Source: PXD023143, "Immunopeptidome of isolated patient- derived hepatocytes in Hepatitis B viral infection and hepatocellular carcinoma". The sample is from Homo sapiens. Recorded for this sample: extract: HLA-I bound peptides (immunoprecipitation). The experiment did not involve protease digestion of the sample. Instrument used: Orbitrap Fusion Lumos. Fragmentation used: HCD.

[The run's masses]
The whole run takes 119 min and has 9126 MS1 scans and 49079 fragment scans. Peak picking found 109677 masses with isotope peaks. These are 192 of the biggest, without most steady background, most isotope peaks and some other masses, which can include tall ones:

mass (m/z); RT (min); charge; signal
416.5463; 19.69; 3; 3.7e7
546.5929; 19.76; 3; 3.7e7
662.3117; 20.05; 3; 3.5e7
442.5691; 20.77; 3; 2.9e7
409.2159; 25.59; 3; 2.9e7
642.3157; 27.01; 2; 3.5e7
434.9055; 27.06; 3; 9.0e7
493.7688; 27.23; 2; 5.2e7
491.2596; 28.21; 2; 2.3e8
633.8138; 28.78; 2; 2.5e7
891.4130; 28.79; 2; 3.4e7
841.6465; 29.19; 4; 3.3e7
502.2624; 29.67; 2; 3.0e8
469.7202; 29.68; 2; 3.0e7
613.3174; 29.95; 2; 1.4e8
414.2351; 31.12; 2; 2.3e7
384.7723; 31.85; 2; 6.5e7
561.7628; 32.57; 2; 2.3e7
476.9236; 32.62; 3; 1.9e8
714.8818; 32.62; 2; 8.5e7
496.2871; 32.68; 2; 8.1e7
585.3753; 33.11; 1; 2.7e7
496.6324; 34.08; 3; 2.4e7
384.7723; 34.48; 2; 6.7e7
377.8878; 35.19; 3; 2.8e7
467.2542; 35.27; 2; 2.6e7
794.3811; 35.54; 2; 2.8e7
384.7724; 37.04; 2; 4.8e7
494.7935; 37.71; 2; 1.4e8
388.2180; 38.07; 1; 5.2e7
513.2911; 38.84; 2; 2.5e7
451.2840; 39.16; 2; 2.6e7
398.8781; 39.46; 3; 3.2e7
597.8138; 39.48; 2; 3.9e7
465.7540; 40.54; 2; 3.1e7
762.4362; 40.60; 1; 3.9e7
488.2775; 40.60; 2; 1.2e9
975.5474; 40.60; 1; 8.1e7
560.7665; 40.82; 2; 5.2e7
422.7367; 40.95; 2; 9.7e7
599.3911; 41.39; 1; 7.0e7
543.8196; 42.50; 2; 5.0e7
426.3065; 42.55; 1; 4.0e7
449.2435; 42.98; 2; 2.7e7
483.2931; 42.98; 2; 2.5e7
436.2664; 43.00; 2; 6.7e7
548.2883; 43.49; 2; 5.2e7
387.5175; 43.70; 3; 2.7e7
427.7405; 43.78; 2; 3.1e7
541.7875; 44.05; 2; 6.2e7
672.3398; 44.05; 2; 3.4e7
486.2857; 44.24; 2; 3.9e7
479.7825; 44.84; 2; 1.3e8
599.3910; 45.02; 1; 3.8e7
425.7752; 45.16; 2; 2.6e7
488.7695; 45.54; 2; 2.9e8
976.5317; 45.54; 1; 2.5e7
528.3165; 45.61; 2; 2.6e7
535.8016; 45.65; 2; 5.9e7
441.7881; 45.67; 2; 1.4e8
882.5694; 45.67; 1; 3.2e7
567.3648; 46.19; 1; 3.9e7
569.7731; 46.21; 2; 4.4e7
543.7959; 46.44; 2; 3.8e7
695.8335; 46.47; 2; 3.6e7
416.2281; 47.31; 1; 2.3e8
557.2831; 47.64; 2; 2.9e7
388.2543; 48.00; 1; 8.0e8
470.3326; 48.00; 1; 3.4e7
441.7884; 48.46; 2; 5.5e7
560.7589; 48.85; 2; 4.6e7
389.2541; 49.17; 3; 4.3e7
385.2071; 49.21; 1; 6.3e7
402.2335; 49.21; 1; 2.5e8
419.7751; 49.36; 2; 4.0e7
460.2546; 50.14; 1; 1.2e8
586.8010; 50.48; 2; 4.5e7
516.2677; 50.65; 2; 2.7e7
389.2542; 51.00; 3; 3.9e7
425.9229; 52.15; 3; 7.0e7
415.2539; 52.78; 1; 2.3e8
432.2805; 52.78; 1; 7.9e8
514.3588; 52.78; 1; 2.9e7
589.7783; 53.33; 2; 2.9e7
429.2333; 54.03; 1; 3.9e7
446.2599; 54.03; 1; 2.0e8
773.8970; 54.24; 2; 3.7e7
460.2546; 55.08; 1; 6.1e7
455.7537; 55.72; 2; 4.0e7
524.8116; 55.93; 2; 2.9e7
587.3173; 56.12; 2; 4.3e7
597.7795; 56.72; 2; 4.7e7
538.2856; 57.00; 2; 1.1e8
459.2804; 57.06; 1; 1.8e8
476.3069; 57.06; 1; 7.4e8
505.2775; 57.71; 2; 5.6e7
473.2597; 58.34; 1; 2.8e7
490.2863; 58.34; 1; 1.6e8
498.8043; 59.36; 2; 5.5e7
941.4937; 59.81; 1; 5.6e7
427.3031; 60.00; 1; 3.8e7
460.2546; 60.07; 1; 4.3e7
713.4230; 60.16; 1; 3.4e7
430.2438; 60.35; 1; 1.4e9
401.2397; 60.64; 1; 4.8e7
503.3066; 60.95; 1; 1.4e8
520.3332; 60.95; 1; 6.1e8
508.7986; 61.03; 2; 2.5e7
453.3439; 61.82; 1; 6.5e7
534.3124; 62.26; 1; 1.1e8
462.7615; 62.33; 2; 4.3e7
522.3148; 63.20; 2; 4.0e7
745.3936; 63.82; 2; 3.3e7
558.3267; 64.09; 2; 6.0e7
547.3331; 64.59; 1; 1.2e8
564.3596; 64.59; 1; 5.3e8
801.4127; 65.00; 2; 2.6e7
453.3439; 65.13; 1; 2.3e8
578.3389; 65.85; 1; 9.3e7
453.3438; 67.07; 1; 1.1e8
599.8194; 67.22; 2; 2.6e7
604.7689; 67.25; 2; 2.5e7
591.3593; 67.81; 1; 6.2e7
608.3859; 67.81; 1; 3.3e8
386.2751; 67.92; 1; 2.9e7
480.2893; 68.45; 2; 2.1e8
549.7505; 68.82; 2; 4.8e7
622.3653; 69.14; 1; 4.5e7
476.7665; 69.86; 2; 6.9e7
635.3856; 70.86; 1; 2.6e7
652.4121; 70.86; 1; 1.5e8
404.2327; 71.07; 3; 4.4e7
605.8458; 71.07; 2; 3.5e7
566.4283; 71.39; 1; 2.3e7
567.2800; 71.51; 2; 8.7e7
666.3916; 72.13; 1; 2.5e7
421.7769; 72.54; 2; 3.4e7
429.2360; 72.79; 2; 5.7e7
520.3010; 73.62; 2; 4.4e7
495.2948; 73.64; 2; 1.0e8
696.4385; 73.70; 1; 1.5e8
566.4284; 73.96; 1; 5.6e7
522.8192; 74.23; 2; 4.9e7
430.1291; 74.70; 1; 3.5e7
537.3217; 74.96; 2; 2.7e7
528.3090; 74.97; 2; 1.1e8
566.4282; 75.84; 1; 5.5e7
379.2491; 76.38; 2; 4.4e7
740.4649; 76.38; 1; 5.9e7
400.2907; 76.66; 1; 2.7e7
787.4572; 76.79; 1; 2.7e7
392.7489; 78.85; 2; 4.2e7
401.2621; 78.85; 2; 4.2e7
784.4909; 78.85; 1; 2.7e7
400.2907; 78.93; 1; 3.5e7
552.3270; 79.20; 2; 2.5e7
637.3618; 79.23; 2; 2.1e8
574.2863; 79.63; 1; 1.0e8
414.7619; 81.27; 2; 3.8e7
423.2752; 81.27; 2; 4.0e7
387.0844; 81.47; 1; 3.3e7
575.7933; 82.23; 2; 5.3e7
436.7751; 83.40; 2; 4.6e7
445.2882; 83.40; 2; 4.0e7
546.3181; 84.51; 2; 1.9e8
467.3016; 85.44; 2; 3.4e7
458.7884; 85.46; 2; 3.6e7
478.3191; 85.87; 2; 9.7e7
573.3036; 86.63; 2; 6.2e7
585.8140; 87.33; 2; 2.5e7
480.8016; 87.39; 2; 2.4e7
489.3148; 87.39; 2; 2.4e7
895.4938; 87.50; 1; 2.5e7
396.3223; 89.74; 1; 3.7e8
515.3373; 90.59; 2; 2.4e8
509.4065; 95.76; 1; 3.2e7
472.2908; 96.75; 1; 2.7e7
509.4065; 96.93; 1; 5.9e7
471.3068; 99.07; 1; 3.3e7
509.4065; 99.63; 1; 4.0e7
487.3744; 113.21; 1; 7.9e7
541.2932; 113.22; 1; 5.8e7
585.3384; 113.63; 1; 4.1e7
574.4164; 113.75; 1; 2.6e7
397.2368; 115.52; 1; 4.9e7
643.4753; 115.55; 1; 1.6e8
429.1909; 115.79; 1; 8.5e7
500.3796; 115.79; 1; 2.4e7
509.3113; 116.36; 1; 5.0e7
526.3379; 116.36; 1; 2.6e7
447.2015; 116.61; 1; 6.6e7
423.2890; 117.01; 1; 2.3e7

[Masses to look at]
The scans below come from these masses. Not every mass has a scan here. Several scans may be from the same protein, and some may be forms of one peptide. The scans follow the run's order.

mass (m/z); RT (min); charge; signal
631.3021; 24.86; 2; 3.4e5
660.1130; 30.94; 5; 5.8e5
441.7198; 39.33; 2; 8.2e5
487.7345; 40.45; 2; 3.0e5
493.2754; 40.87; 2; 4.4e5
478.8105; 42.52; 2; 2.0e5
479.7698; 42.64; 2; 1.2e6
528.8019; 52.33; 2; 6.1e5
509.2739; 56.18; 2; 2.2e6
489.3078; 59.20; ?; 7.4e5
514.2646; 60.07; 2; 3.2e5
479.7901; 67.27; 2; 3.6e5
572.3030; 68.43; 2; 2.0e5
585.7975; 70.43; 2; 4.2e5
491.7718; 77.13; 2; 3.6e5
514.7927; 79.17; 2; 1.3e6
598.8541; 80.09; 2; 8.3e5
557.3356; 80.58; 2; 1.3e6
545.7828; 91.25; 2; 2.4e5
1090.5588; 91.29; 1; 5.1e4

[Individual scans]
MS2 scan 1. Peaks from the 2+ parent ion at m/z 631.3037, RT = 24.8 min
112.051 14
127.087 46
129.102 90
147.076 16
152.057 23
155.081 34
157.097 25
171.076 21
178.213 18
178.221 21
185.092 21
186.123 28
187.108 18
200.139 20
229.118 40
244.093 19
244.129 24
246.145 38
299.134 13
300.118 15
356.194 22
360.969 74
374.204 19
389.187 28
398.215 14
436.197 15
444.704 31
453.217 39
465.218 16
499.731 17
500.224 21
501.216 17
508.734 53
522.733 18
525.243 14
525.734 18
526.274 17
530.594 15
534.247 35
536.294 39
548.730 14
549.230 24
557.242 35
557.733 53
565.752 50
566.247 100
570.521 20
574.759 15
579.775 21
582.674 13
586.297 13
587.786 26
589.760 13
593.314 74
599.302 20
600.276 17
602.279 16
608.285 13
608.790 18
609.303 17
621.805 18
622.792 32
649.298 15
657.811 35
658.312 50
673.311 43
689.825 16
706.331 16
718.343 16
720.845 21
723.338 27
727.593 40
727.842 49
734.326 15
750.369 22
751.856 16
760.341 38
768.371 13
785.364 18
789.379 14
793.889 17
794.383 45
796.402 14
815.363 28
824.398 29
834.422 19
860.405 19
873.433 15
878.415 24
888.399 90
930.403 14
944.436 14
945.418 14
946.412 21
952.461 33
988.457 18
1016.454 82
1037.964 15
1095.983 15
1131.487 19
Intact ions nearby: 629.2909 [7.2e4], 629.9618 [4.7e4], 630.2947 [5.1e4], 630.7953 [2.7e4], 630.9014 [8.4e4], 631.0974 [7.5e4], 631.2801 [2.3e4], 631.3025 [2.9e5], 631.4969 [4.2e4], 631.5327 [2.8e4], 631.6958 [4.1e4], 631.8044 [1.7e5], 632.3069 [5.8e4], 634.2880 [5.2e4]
Leading candidate: SPGRQM[Oxidation]SQQNL, very high, 98%
From: Adenomatous polyposis coli protein (APC, P25054)
What each peak is: {"b8": 888.399, "b9": 1016.454, "b9(2+)": 508.734, "b10(2+)": 565.752, "b6": 673.311, "y2-17": 229.118, "b7": 760.341, "y2": 246.145, "b10-17(2+)": 557.242, "b9-64": 952.461, "precursor-17(2+)": 622.792, "b8(2+)": 444.704, "b8-64": 824.398, "y10(2+)": 587.786, "a2": 157.097, "y3-18": 356.194, "b9-17(2+)": 500.224, "b2": 185.092, "precursor-64(2+)": 599.302, "a8": 860.405, "y3": 374.204, "b9-18(2+)": 499.731, "b5": 526.274, "b4": 398.215}

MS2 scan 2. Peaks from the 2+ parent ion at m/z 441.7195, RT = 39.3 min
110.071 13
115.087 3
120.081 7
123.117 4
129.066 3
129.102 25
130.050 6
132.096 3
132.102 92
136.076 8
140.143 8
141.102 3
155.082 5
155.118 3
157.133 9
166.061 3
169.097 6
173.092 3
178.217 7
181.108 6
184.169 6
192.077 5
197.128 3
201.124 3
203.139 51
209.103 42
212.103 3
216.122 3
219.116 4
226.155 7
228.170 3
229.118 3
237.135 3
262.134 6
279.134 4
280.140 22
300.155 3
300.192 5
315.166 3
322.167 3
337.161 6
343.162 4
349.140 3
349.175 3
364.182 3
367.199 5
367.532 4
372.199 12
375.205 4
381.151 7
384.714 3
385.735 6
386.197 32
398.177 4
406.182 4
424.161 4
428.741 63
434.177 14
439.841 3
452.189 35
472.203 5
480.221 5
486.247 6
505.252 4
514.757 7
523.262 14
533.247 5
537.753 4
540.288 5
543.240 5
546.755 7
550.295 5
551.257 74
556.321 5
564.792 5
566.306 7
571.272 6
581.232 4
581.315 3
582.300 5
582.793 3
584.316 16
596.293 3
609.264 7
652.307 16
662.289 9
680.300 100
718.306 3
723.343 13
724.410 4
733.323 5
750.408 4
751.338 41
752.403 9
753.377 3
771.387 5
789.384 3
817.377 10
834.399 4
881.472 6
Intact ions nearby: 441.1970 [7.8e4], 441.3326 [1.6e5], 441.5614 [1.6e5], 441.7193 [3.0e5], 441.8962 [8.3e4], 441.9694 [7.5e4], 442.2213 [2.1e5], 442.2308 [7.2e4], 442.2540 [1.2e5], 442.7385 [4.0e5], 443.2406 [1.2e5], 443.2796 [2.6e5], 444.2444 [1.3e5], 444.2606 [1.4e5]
Leading candidate: AHAGDVEAL, very high, 99%
From: 60 kDa lysophospholipase (ASPG, Q86U10)
What each peak is: {"b7": 680.300, "y1": 132.102, "b6": 551.257, "y2": 203.139, "b2": 209.103, "b8": 751.338, "b5": 452.189, "b3": 280.140, "a7": 652.307, "b5-18": 434.177, "a6": 523.262, "immonium H": 110.071, "a8": 723.343, "b7-18": 662.289, "internal HAGD": 381.151, "b4": 337.161, "a2": 181.108, "b8-18": 733.323, "b6-18": 533.247, "internal AGDV": 343.162, "internal AG": 129.066, "internal VE-28": 201.124, "internal VEA": 300.155, "internal VE": 229.118}

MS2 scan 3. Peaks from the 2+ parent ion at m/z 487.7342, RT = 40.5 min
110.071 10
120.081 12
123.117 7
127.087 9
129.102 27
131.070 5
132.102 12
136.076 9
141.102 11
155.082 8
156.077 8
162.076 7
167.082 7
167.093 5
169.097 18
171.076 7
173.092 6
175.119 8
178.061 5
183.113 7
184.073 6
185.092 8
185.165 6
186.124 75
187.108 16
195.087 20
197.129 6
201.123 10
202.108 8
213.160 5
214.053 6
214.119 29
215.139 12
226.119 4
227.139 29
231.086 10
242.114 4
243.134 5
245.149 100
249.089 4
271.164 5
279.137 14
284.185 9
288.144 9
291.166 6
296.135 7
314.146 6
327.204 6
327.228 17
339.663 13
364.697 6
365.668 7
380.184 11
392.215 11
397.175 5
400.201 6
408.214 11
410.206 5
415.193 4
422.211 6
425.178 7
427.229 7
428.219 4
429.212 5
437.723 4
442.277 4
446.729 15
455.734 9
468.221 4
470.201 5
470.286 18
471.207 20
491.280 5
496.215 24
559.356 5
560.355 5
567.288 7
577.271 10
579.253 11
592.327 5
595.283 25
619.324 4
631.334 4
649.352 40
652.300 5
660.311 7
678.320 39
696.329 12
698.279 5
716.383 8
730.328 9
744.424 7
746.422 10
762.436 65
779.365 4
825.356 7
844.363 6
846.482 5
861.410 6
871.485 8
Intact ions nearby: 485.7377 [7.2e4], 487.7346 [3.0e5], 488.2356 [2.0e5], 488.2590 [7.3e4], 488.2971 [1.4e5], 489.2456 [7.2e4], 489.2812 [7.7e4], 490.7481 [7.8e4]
Leading candidate: GHTEAVTM[Oxidation]L, very high, 99%
From: 60 kDa lysophospholipase (ASPG, Q86U10)
What each peak is: {"b7-18": 678.320, "b6": 595.283, "b5": 496.215, "b2": 195.087, "y2": 279.137, "b7-18(2+)": 339.663, "y1": 132.102, "b7": 696.329, "y2-64": 215.139, "y3": 380.184, "immonium H": 110.071, "b6-18": 577.271, "precursor-64(2+)": 455.734, "y7-64": 716.383, "b3": 296.135, "b8-18": 825.356, "b4": 425.178, "a6": 567.288, "a2": 167.093, "b8-64": 779.365, "a5": 468.221}
Likely interfering peptide: NVIGTVTSGK (2+, m/z 488.28): b2 214.119, y3 291.166, b3 327.204, y4 392.215, y5 491.280, y6 592.327, y7 649.352, y8 762.436

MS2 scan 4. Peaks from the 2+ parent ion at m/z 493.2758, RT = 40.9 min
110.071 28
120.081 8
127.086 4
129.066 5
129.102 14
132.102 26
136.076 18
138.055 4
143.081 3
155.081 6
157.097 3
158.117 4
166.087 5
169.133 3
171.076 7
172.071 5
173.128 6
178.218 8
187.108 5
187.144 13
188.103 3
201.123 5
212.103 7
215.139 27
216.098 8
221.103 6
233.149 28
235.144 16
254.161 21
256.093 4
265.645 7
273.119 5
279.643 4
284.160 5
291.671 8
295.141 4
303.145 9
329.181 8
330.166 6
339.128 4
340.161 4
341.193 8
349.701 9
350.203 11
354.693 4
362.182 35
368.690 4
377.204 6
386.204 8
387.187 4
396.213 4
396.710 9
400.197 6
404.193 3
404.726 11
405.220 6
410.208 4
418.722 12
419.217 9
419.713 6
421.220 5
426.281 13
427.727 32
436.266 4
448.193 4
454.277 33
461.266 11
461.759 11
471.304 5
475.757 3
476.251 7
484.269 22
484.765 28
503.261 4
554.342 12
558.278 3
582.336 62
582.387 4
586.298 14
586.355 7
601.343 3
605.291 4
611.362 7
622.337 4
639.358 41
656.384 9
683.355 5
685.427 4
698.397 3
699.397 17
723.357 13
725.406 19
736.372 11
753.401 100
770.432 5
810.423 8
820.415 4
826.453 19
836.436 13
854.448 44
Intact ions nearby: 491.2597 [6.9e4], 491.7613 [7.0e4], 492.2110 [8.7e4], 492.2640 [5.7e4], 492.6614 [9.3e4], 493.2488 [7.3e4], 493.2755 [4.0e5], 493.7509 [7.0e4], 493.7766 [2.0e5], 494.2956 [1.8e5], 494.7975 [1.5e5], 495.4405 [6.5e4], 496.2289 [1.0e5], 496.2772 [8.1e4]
Leading candidate: RPSLQGNTL, very high, 99%
From: 60 kDa lysophospholipase (ASPG, Q86U10)
What each peak is: {"b7": 753.401, "b5": 582.336, "b8": 854.448, "b6": 639.358, "b4": 454.277, "b8(2+)": 427.727, "precursor-17(2+)": 484.765, "y2": 233.149, "y2-18": 215.139, "y1": 132.102, "precursor-18(2+)": 484.269, "b2": 254.161, "a7": 725.406, "a8": 826.453, "b8-18": 836.436, "a4": 426.281, "b8-18(2+)": 418.722, "a5": 554.342, "b7-17": 736.372, "b8-17(2+)": 419.217, "b5(2+)": 291.671, "y3-18": 329.181, "b3": 341.193, "internal NT": 216.098, "y4-18": 386.204, "a6": 611.362, "internal SL-28": 173.128, "y3-17": 330.166, "b7(2+)": 377.204, "internal SL": 201.123, "internal GN": 172.071, "internal GNT": 273.119, "b7-17(2+)": 368.690, "b6-17": 622.337, "y4-17": 387.187, "b4-18": 436.266, "internal NT-28": 188.103}

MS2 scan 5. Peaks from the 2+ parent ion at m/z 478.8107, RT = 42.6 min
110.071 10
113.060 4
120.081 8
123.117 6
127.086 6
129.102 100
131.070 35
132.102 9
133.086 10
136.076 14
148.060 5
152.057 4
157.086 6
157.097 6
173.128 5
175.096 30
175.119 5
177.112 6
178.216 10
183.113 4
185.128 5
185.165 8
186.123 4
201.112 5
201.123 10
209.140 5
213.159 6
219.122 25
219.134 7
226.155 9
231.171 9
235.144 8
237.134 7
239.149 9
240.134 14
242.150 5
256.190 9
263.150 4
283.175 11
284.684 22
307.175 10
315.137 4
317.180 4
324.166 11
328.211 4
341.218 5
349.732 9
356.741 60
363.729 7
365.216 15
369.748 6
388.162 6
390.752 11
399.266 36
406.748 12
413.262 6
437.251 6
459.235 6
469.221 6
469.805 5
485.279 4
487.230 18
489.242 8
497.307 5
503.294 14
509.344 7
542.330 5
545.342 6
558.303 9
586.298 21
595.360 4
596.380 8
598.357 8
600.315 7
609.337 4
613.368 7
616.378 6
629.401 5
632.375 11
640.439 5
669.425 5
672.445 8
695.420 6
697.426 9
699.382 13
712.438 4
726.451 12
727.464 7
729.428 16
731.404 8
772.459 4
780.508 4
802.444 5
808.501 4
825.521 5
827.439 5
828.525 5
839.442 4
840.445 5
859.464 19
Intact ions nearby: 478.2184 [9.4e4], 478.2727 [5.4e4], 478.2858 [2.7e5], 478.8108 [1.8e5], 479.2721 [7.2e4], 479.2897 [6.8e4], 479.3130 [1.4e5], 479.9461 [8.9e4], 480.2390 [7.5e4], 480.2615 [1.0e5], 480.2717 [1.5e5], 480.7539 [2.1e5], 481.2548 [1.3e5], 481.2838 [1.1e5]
Leading candidate: KTSPKALVI, high, 85%
From: Chromodomain Y-like protein (CDYL, Q9Y232)
What each peak is: {"b7": 726.451, "y2": 231.171, "y1": 132.102, "b6": 613.368, "b7(2+)": 363.729, "b8(2+)": 413.262, "y2-18": 213.159, "b8": 825.521, "precursor-18(2+)": 469.805, "b5": 542.330, "y6": 640.439, "y8": 828.525, "b6-18": 595.360, "b3": 317.180}

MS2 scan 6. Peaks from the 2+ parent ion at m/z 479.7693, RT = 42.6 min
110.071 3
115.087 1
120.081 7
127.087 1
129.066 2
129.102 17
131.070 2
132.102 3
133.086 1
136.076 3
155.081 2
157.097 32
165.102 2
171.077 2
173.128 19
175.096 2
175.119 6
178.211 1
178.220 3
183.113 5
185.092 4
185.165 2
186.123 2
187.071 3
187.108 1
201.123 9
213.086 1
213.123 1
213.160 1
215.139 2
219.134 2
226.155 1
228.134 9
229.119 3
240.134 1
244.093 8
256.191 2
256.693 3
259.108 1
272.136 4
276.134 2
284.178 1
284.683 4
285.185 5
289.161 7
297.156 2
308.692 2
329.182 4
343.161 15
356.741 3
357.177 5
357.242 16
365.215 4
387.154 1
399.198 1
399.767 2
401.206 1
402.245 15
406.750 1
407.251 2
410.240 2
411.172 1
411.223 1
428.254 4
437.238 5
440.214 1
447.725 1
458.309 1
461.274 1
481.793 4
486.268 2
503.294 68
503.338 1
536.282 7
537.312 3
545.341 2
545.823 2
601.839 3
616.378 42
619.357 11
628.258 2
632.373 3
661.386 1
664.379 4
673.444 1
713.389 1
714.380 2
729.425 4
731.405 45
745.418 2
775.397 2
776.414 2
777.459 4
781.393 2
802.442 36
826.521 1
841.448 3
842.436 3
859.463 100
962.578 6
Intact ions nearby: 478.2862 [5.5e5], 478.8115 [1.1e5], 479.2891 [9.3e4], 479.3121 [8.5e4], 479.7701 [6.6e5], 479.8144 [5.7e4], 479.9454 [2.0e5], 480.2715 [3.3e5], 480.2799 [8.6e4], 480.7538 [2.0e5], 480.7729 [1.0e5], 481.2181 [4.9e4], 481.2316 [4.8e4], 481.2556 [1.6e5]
Leading candidate: VGADITINR, very high, 99%
From: 60 kDa lysophospholipase (ASPG, Q86U10)
What each peak is: {"y8": 859.463, "y4": 503.294, "y6": 731.405, "y5": 616.378, "y7": 802.442, "b2": 157.097, "a2": 129.102, "b4": 343.161, "y3": 402.245, "b3": 228.134, "internal DI-28": 201.123, "internal GAD": 244.093, "y2": 289.161, "y1": 175.119, "internal GADI": 357.177, "internal TIN": 329.182, "y2-17": 272.136, "y8-18": 841.448, "internal DI": 229.119, "y8-17": 842.436, "internal AD": 187.071, "internal GA": 129.066, "y5(2+)": 308.692, "y6-17": 714.380, "y4-17": 486.268, "internal IT": 215.139, "y6-18": 713.389}

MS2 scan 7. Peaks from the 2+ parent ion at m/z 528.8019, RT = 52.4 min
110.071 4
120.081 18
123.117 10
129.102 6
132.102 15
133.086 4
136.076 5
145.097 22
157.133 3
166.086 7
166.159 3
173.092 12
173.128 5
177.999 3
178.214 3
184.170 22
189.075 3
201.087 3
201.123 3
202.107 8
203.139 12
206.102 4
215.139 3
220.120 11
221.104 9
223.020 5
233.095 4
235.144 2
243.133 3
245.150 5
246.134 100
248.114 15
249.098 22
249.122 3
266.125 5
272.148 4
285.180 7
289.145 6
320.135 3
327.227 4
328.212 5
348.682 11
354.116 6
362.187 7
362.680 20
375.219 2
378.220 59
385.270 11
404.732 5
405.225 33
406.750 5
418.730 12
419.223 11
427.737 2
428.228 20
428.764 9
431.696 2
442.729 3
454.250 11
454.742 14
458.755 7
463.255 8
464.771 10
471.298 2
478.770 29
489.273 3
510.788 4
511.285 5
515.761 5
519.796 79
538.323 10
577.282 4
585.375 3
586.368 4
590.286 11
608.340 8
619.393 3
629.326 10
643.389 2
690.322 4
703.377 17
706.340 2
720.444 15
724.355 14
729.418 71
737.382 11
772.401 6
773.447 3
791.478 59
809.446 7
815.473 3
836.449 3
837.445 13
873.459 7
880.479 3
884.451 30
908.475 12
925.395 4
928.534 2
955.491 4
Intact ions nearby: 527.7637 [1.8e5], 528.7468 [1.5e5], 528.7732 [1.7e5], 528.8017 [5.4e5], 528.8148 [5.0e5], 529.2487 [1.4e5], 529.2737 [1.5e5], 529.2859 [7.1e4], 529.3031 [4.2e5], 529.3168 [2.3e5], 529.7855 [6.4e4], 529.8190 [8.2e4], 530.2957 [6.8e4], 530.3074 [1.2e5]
Leading candidate: QHATRFIAL, very high, 99%
From: CWF19-like protein 1 (CWF19L1, Q69YN2)
What each peak is: {"precursor-18(2+)": 519.796, "y7": 791.478, "internal TRF": 405.225, "b2-17": 249.098, "b6-17(2+)": 362.680, "immonium F": 120.081, "y1": 132.102, "y6": 720.444, "b2-18": 248.114, "b6-17": 724.355, "b8-17(2+)": 454.742, "b7-17": 837.445, "b7-18(2+)": 418.730, "y2": 203.139, "b8-17": 908.475, "b8-18(2+)": 454.250, "b7-17(2+)": 419.223, "y8(2+)": 464.771, "b8(2+)": 463.255, "b6-18(2+)": 362.187, "b5-17(2+)": 289.145, "b2": 266.125, "b5-17": 577.282, "immonium H": 110.071, "y5": 619.393, "b3-17": 320.135, "b7-18": 836.449, "b7(2+)": 427.737, "y8": 928.534}

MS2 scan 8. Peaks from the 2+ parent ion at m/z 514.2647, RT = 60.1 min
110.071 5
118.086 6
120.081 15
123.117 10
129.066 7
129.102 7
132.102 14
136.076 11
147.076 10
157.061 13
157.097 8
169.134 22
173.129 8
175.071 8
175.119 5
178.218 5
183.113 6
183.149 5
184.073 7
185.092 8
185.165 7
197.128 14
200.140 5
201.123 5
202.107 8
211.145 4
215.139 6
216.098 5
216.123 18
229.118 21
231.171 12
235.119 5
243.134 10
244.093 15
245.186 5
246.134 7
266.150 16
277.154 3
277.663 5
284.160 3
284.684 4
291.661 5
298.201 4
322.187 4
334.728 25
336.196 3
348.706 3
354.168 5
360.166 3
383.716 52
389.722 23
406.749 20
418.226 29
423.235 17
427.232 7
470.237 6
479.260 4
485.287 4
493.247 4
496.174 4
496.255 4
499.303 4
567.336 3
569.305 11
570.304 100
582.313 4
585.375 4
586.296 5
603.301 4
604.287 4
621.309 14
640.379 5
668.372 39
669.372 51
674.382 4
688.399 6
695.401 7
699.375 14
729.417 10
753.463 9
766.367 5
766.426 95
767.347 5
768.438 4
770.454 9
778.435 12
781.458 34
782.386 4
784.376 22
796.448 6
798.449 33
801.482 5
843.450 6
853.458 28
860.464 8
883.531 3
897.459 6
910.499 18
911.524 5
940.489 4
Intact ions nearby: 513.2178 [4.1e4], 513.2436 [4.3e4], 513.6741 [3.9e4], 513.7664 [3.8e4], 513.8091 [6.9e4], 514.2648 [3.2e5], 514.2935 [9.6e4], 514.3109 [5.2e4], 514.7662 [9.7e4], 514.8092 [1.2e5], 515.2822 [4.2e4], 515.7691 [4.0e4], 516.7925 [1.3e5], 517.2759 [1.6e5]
Leading candidate: SSSPVFTFR, very high, 99%
From: Calmodulin-regulated spectrin-associated protein 3 (CAMSAP3, Q9P1Y5)
What each peak is: {"y4": 570.304, "y6": 766.426, "y6(2+)": 383.716, "y5": 669.372, "y7-18(2+)": 418.226, "y7": 853.458, "y3": 423.235, "internal SPV-18": 266.150, "b3-18": 244.093, "immonium F": 120.081, "b2-18": 157.061, "a2": 147.076, "b2": 175.071, "y7(2+)": 427.232, "y1": 175.119, "y2": 322.187, "y8": 940.489, "internal SPV": 284.160}

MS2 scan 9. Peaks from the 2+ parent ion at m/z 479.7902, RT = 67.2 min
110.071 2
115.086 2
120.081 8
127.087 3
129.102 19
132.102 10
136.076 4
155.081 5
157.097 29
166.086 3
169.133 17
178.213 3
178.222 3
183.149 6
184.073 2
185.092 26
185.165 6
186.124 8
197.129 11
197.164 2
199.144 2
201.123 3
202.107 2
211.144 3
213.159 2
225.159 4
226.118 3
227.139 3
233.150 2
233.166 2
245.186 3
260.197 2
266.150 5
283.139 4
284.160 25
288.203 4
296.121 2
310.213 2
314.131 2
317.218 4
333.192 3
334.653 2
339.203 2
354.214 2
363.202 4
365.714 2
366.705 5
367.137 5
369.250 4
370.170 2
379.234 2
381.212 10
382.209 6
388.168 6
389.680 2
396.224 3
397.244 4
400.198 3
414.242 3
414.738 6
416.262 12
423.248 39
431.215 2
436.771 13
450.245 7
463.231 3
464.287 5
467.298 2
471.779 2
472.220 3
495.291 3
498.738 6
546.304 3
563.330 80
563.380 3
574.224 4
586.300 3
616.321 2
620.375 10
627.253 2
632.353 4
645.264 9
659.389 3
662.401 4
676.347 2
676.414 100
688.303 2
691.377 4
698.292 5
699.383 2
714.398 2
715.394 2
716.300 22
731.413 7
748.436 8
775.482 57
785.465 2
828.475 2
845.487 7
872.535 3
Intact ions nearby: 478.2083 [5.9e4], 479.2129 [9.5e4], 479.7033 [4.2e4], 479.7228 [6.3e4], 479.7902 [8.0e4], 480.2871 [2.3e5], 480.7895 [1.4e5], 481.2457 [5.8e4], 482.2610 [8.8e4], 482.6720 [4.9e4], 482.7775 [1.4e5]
Leading candidate: LPQGVFGKL, very high, 99%
From: Carboxypeptidase N subunit 2 (CPN2, P22792)
What each peak is: {"y8(2+)": 423.248, "y1": 132.102, "y6": 620.375, "y7": 748.436, "immonium F": 120.081, "y8": 845.487, "y7-17": 731.413, "y8-17(2+)": 414.738, "a2": 183.149, "y4": 464.287, "y3": 317.218, "b2": 211.144, "b5": 495.291, "b4": 396.224, "b8(2+)": 414.242, "b7": 699.383, "a5": 467.298, "b3": 339.203, "y2": 260.197}

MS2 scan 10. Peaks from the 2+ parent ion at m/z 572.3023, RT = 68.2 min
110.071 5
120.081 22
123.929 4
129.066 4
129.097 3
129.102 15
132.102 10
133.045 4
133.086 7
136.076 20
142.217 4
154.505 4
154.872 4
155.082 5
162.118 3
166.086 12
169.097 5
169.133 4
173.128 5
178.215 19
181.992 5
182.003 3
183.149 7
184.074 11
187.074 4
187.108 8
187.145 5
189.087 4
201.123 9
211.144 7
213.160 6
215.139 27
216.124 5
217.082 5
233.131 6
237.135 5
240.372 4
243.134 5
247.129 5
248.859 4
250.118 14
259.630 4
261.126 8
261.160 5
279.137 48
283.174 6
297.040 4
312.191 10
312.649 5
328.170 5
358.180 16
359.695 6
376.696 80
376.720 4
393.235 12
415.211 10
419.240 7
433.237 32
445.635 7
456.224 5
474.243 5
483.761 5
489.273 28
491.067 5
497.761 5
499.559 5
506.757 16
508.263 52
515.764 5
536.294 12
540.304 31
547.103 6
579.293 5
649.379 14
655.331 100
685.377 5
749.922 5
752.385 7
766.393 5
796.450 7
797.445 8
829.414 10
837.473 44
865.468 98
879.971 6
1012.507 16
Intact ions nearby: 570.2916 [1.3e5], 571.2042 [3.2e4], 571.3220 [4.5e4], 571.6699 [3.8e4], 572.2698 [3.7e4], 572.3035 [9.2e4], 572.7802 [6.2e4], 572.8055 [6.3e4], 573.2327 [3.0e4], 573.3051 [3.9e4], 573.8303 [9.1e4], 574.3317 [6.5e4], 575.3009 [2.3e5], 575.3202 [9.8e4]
Leading candidate: RHVDFPLM[Oxidation]L, very high, 99%
From: Ubiquitin carboxyl-terminal hydrolase 45 (USP45, Q70EL2)
What each peak is: {"b5": 655.331, "b7": 865.468, "b6(2+)": 376.696, "b4": 508.263, "y2": 279.137, "a7": 837.473, "b7(2+)": 433.237, "precursor-64(2+)": 540.304, "y4": 489.273, "y2-64": 215.139, "immonium F": 120.081, "internal PLM[Oxidation]": 358.180, "b8": 1012.507, "b8(2+)": 506.757, "b3": 393.235, "y1": 132.102, "y2-18": 261.126, "internal PL": 211.144, "internal PL-28": 183.149, "b6": 752.385, "b5(2+)": 328.170, "internal HV": 237.135, "immonium H": 110.071}

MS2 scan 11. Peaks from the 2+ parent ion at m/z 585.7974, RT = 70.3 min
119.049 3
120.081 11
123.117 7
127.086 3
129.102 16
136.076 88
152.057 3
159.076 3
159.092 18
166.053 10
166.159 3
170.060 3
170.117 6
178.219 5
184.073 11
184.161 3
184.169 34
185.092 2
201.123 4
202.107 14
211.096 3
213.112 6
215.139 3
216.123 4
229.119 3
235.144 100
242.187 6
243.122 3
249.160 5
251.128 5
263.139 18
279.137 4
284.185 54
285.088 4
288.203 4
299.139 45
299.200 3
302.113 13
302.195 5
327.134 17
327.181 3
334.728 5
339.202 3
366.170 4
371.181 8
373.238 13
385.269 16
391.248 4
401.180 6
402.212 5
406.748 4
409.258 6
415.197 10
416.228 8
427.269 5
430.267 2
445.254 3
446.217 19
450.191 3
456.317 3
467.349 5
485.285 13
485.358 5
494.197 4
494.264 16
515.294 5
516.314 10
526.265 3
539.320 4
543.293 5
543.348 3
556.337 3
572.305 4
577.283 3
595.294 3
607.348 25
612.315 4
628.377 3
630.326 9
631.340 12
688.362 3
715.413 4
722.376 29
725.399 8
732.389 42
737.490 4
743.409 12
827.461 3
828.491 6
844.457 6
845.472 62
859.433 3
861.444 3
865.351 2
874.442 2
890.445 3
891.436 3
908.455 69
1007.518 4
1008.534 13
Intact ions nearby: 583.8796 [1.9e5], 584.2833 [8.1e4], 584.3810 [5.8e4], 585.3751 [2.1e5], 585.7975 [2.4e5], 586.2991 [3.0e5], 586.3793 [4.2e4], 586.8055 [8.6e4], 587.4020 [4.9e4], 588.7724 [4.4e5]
Leading candidate: YVWDIKSIM[Oxidation], very high, 99%
From: Protein O-GlcNAcase (OGA, O60502)
What each peak is: {"a2": 235.144, "immonium Y": 136.076, "y7": 908.455, "y6": 722.376, "y5": 607.348, "y7-17(2+)": 446.217, "immonium W": 159.092, "b2": 263.139, "y4": 494.264, "internal WDI": 415.197, "y1": 166.053, "internal VWD": 401.180, "y7-64": 844.457, "internal WDIK": 543.293, "y3": 366.170, "y8": 1007.518, "y2": 279.137, "y7-18": 890.445, "precursor-17(2+)": 577.283, "y5-64": 543.348, "y2-64": 215.139, "y4-64": 430.267, "b7-18": 874.442}

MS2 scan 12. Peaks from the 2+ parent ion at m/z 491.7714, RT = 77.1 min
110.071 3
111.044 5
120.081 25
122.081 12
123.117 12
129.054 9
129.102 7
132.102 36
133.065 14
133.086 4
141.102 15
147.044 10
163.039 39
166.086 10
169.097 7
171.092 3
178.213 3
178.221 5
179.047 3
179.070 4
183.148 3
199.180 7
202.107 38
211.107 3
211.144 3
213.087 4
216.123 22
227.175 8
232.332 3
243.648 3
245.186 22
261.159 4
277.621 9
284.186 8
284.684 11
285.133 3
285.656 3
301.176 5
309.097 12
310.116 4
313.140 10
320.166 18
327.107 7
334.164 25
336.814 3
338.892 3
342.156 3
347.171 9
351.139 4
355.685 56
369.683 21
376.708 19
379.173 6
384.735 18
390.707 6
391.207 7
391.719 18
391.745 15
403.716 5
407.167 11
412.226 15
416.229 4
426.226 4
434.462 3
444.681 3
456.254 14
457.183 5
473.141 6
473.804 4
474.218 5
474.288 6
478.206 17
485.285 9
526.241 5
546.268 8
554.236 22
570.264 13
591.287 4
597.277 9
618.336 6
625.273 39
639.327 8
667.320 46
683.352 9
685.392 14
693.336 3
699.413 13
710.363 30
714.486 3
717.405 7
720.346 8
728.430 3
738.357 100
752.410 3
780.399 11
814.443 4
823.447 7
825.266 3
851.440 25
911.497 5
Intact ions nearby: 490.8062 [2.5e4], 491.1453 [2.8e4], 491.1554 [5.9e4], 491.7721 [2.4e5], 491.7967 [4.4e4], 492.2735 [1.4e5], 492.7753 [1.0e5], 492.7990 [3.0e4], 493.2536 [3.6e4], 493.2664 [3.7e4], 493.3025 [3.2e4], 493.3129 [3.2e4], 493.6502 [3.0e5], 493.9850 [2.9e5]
Leading candidate: APDGHFLIL, very high, 99%
From: Telomerase protein component 1 (TEP1, Q99973)
What each peak is: {"b7": 738.357, "internal PDGHFL": 667.320, "b6": 625.273, "y1": 132.102, "a7": 710.363, "b8": 851.440, "immonium F": 120.081, "y2": 245.186, "internal PDGHF": 554.236, "b7(2+)": 369.683, "b5": 478.206, "a2": 141.102, "y8(2+)": 456.254, "y6": 699.413, "internal PDGH": 407.167, "b6(2+)": 313.140, "a6": 597.277, "b7-18": 720.346, "y2-18": 227.175, "b2": 169.097, "a8": 823.447, "internal DGHF": 457.183, "y8": 911.497, "y7": 814.443, "internal DGH": 310.116, "b8(2+)": 426.226, "internal GHF": 342.156, "immonium H": 110.071}

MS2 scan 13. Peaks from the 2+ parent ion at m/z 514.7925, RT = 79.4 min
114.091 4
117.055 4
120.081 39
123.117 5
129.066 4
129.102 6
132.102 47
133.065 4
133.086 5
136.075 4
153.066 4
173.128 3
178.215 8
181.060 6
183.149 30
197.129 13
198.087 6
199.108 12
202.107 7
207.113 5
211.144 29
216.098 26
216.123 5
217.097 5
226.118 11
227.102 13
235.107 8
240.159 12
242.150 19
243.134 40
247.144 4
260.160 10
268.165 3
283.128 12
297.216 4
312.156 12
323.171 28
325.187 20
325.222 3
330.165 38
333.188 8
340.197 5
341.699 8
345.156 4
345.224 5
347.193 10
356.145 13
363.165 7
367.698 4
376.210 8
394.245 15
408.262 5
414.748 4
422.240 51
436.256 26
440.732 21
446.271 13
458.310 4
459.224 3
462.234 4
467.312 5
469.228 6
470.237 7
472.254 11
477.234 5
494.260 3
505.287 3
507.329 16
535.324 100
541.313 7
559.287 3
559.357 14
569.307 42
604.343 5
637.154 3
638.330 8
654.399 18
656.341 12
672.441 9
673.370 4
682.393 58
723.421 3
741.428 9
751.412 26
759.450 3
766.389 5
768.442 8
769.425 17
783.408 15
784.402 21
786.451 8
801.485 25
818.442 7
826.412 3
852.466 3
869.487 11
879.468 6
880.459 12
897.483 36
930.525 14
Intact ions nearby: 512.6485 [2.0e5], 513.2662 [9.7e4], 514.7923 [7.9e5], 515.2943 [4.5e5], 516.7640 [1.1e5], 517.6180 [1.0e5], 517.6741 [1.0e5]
Leading candidate: LPPQVFSQL, very high, 98%
From: Carboxypeptidase N subunit 2 (CPN2, P22792)
What each peak is: {"b5": 535.324, "b6": 682.393, "internal PPQV": 422.240, "y1": 132.102, "internal PPQVF": 569.307, "y2-17": 243.134, "immonium F": 120.081, "y3-17": 330.165, "b8": 897.483, "a2": 183.149, "b2": 211.144, "internal PPQ": 323.171, "b4": 436.256, "b7-18": 751.412, "internal SQ": 216.098, "internal PQV": 325.187, "y2-18": 242.150, "a6": 654.399, "b7": 769.425, "a5": 507.329, "internal PPQVFS": 656.341, "b8-17": 880.459, "a8": 869.487, "internal PQVF": 472.254, "internal PQ": 226.118, "y2": 260.160, "y3": 347.193, "a7": 741.428, "internal FS": 235.107, "y7": 818.442, "internal FSQ": 363.165, "b8-18": 879.468, "internal SQ-18": 198.087, "y4-17": 477.234, "internal FS-28": 207.113, "internal FS-18": 217.097, "a4": 408.262, "internal FSQ-18": 345.156, "internal QVFS": 462.234, "internal VF": 247.144, "y1-18": 114.091, "internal PQVFS": 559.287, "y4": 494.260}

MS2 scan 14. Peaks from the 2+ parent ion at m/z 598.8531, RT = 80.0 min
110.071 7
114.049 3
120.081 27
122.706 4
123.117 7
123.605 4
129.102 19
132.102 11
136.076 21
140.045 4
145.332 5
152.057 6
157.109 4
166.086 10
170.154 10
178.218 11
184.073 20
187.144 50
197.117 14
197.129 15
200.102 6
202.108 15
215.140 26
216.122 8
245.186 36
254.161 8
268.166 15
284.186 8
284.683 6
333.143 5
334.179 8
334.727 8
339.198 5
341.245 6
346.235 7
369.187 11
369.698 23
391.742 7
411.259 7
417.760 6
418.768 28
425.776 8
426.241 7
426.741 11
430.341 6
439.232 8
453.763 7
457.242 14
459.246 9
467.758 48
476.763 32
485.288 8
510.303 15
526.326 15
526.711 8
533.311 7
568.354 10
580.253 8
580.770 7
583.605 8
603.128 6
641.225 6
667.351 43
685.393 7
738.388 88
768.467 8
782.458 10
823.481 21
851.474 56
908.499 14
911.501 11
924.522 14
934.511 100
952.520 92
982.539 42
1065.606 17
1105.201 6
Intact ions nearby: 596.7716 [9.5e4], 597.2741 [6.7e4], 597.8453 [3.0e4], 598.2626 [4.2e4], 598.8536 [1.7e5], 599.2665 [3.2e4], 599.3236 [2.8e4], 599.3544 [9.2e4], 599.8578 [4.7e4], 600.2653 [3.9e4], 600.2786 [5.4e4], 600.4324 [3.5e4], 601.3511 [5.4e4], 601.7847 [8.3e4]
Leading candidate: RPDQGLALTLL, very high, 99%
From: Telomerase protein component 1 (TEP1, Q99973)
What each peak is: {"b9-18": 934.511, "b9": 952.520, "b7": 738.388, "b8": 851.474, "internal LT-28": 187.144, "b9-18(2+)": 467.758, "b6": 667.351, "y2": 245.186, "b9(2+)": 476.763, "internal LT": 215.140, "b7(2+)": 369.698, "a8": 823.481, "b10": 1065.606, "internal LT-18": 197.129, "a9": 924.522, "b3": 369.187, "y1": 132.102, "b6(2+)": 334.179, "b2": 254.161, "b8(2+)": 426.241, "b10(2+)": 533.311, "y3": 346.235}

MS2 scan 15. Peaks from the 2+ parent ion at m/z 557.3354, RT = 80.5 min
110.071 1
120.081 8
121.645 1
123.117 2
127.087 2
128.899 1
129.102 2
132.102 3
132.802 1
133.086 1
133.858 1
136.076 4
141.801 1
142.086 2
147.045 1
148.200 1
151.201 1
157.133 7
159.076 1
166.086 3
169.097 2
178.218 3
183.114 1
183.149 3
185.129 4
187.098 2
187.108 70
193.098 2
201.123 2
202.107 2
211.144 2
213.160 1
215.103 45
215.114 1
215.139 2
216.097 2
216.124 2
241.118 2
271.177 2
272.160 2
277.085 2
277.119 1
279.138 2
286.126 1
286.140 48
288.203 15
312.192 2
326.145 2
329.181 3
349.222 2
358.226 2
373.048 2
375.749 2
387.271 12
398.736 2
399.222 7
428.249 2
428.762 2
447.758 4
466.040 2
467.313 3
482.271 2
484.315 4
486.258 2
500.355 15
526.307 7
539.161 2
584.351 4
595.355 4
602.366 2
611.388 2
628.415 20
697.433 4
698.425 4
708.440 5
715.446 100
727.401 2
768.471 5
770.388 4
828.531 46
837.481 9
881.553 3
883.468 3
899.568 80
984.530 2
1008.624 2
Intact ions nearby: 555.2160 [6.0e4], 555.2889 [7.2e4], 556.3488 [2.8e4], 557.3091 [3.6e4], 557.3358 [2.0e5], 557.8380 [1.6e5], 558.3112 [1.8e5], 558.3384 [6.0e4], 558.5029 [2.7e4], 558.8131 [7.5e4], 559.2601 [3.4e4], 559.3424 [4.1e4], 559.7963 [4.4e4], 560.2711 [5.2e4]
Leading candidate: DVALSQIVRL, very high, 99%
From: Activating signal cointegrator 1 complex subunit 3 (ASCC3, Q8N3C0)
What each peak is: {"y6": 715.446, "y8": 899.568, "a2": 187.108, "b3": 286.140, "y7": 828.531, "b2": 215.103, "y5": 628.415, "y2": 288.203, "y4": 500.355, "y3": 387.271, "internal AL-28": 157.133, "b4": 399.222, "y6-17": 698.425, "y6-18": 697.433, "internal AL": 185.129, "y1": 132.102, "internal LSQ": 329.181, "y8-18": 881.553, "y6(2+)": 358.226, "y6-18(2+)": 349.222, "internal SQ": 216.097, "internal LS": 201.123, "b7": 727.401, "y5-17": 611.388, "internal ALS": 272.160, "y2-17": 271.177, "b5": 486.258, "internal SQIV": 428.249, "internal LS-18": 183.114, "internal IV": 213.160}

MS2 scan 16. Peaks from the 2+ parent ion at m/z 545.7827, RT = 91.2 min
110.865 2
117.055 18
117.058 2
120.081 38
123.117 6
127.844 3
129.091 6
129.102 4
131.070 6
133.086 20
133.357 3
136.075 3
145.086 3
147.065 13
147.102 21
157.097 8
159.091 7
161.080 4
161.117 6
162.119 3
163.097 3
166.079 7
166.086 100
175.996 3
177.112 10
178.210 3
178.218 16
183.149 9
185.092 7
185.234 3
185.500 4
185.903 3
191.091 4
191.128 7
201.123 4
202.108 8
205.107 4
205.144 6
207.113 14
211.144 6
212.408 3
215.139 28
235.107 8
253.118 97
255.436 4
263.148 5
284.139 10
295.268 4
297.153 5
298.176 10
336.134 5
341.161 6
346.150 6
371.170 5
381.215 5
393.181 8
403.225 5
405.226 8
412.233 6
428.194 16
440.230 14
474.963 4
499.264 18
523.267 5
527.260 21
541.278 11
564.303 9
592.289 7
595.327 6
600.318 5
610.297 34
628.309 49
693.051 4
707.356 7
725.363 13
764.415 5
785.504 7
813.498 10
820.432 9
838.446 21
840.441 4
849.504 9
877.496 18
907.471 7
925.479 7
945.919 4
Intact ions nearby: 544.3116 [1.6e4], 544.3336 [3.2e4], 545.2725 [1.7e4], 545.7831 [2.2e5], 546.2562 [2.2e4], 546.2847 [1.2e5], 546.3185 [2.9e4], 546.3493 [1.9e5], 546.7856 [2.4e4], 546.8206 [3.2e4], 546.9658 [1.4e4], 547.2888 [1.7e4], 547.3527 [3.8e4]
Leading candidate: SPWGVTPISF, very high, 99%
From: Acetyl-CoA carboxylase 2 (ACACB, O00763)
What each peak is: {"y1": 166.086, "y2": 253.118, "b6": 628.309, "immonium F": 120.081, "b6-18": 610.297, "b5": 527.260, "b8": 838.446, "a5": 499.264, "b4": 428.194, "internal PWGV": 440.230, "b7": 725.363, "internal PWGVT": 541.278, "internal PW": 284.139, "internal VTP": 298.176, "y5": 564.303, "b8-18": 820.432, "internal PI-28": 183.149, "y2-18": 235.107, "a2": 157.097, "b7-18": 707.356, "b9": 925.479, "immonium W": 159.091, "b9-18": 907.471, "b2": 185.092, "internal PI": 211.144, "internal PWG": 341.161, "b3": 371.170, "a6": 600.318, "internal VT": 201.123}

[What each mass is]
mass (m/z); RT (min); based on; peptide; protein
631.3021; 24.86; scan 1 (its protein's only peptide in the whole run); SPGRQM[Oxidation]SQQNL; APC (rests on one peptide)
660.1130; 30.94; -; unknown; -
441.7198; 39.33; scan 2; AHAGDVEAL; ASPG
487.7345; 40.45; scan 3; GHTEAVTM[Oxidation]L; ASPG
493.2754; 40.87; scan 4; RPSLQGNTL; ASPG
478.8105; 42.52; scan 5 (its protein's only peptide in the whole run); KTSPKALVI; CDYL (rests on one peptide)
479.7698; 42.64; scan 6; VGADITINR; ASPG
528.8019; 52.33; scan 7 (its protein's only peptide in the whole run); QHATRFIAL; CWF19L1 (rests on one peptide)
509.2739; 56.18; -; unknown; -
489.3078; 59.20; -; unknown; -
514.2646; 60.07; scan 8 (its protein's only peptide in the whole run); SSSPVFTFR; CAMSAP3 (rests on one peptide)
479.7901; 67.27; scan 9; LPQGVFGKL; CPN2
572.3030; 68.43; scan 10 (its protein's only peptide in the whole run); RHVDFPLM[Oxidation]L; USP45 (rests on one peptide)
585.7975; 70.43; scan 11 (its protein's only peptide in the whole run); YVWDIKSIM[Oxidation]; OGA (rests on one peptide)
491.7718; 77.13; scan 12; APDGHFLIL; TEP1
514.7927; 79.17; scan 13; LPPQVFSQL; CPN2
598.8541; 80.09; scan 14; RPDQGLALTLL; TEP1
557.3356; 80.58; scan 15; DVALSQIVRL; ASCC3
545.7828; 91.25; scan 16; SPWGVTPISF; ACACB
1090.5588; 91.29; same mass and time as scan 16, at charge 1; SPWGVTPISF; ACACB

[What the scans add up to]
- Scans 2, 3, 4 and 6: 4 peptides of 60 kDa lysophospholipase (ASPG, Q86U10). These scans cover residues 208-216, 369-377, 409-417 and 445-453 of its 573 residues.
- Scans 9 and 13: 2 peptides of Carboxypeptidase N subunit 2 (CPN2, P22792). These scans cover residues 208-216 and 232-240 of its 545 residues.
- Scans 12 and 14: 2 peptides of Telomerase protein component 1 (TEP1, Q99973). These scans cover residues 1205-1215 and 2379-2387 of its 2627 residues.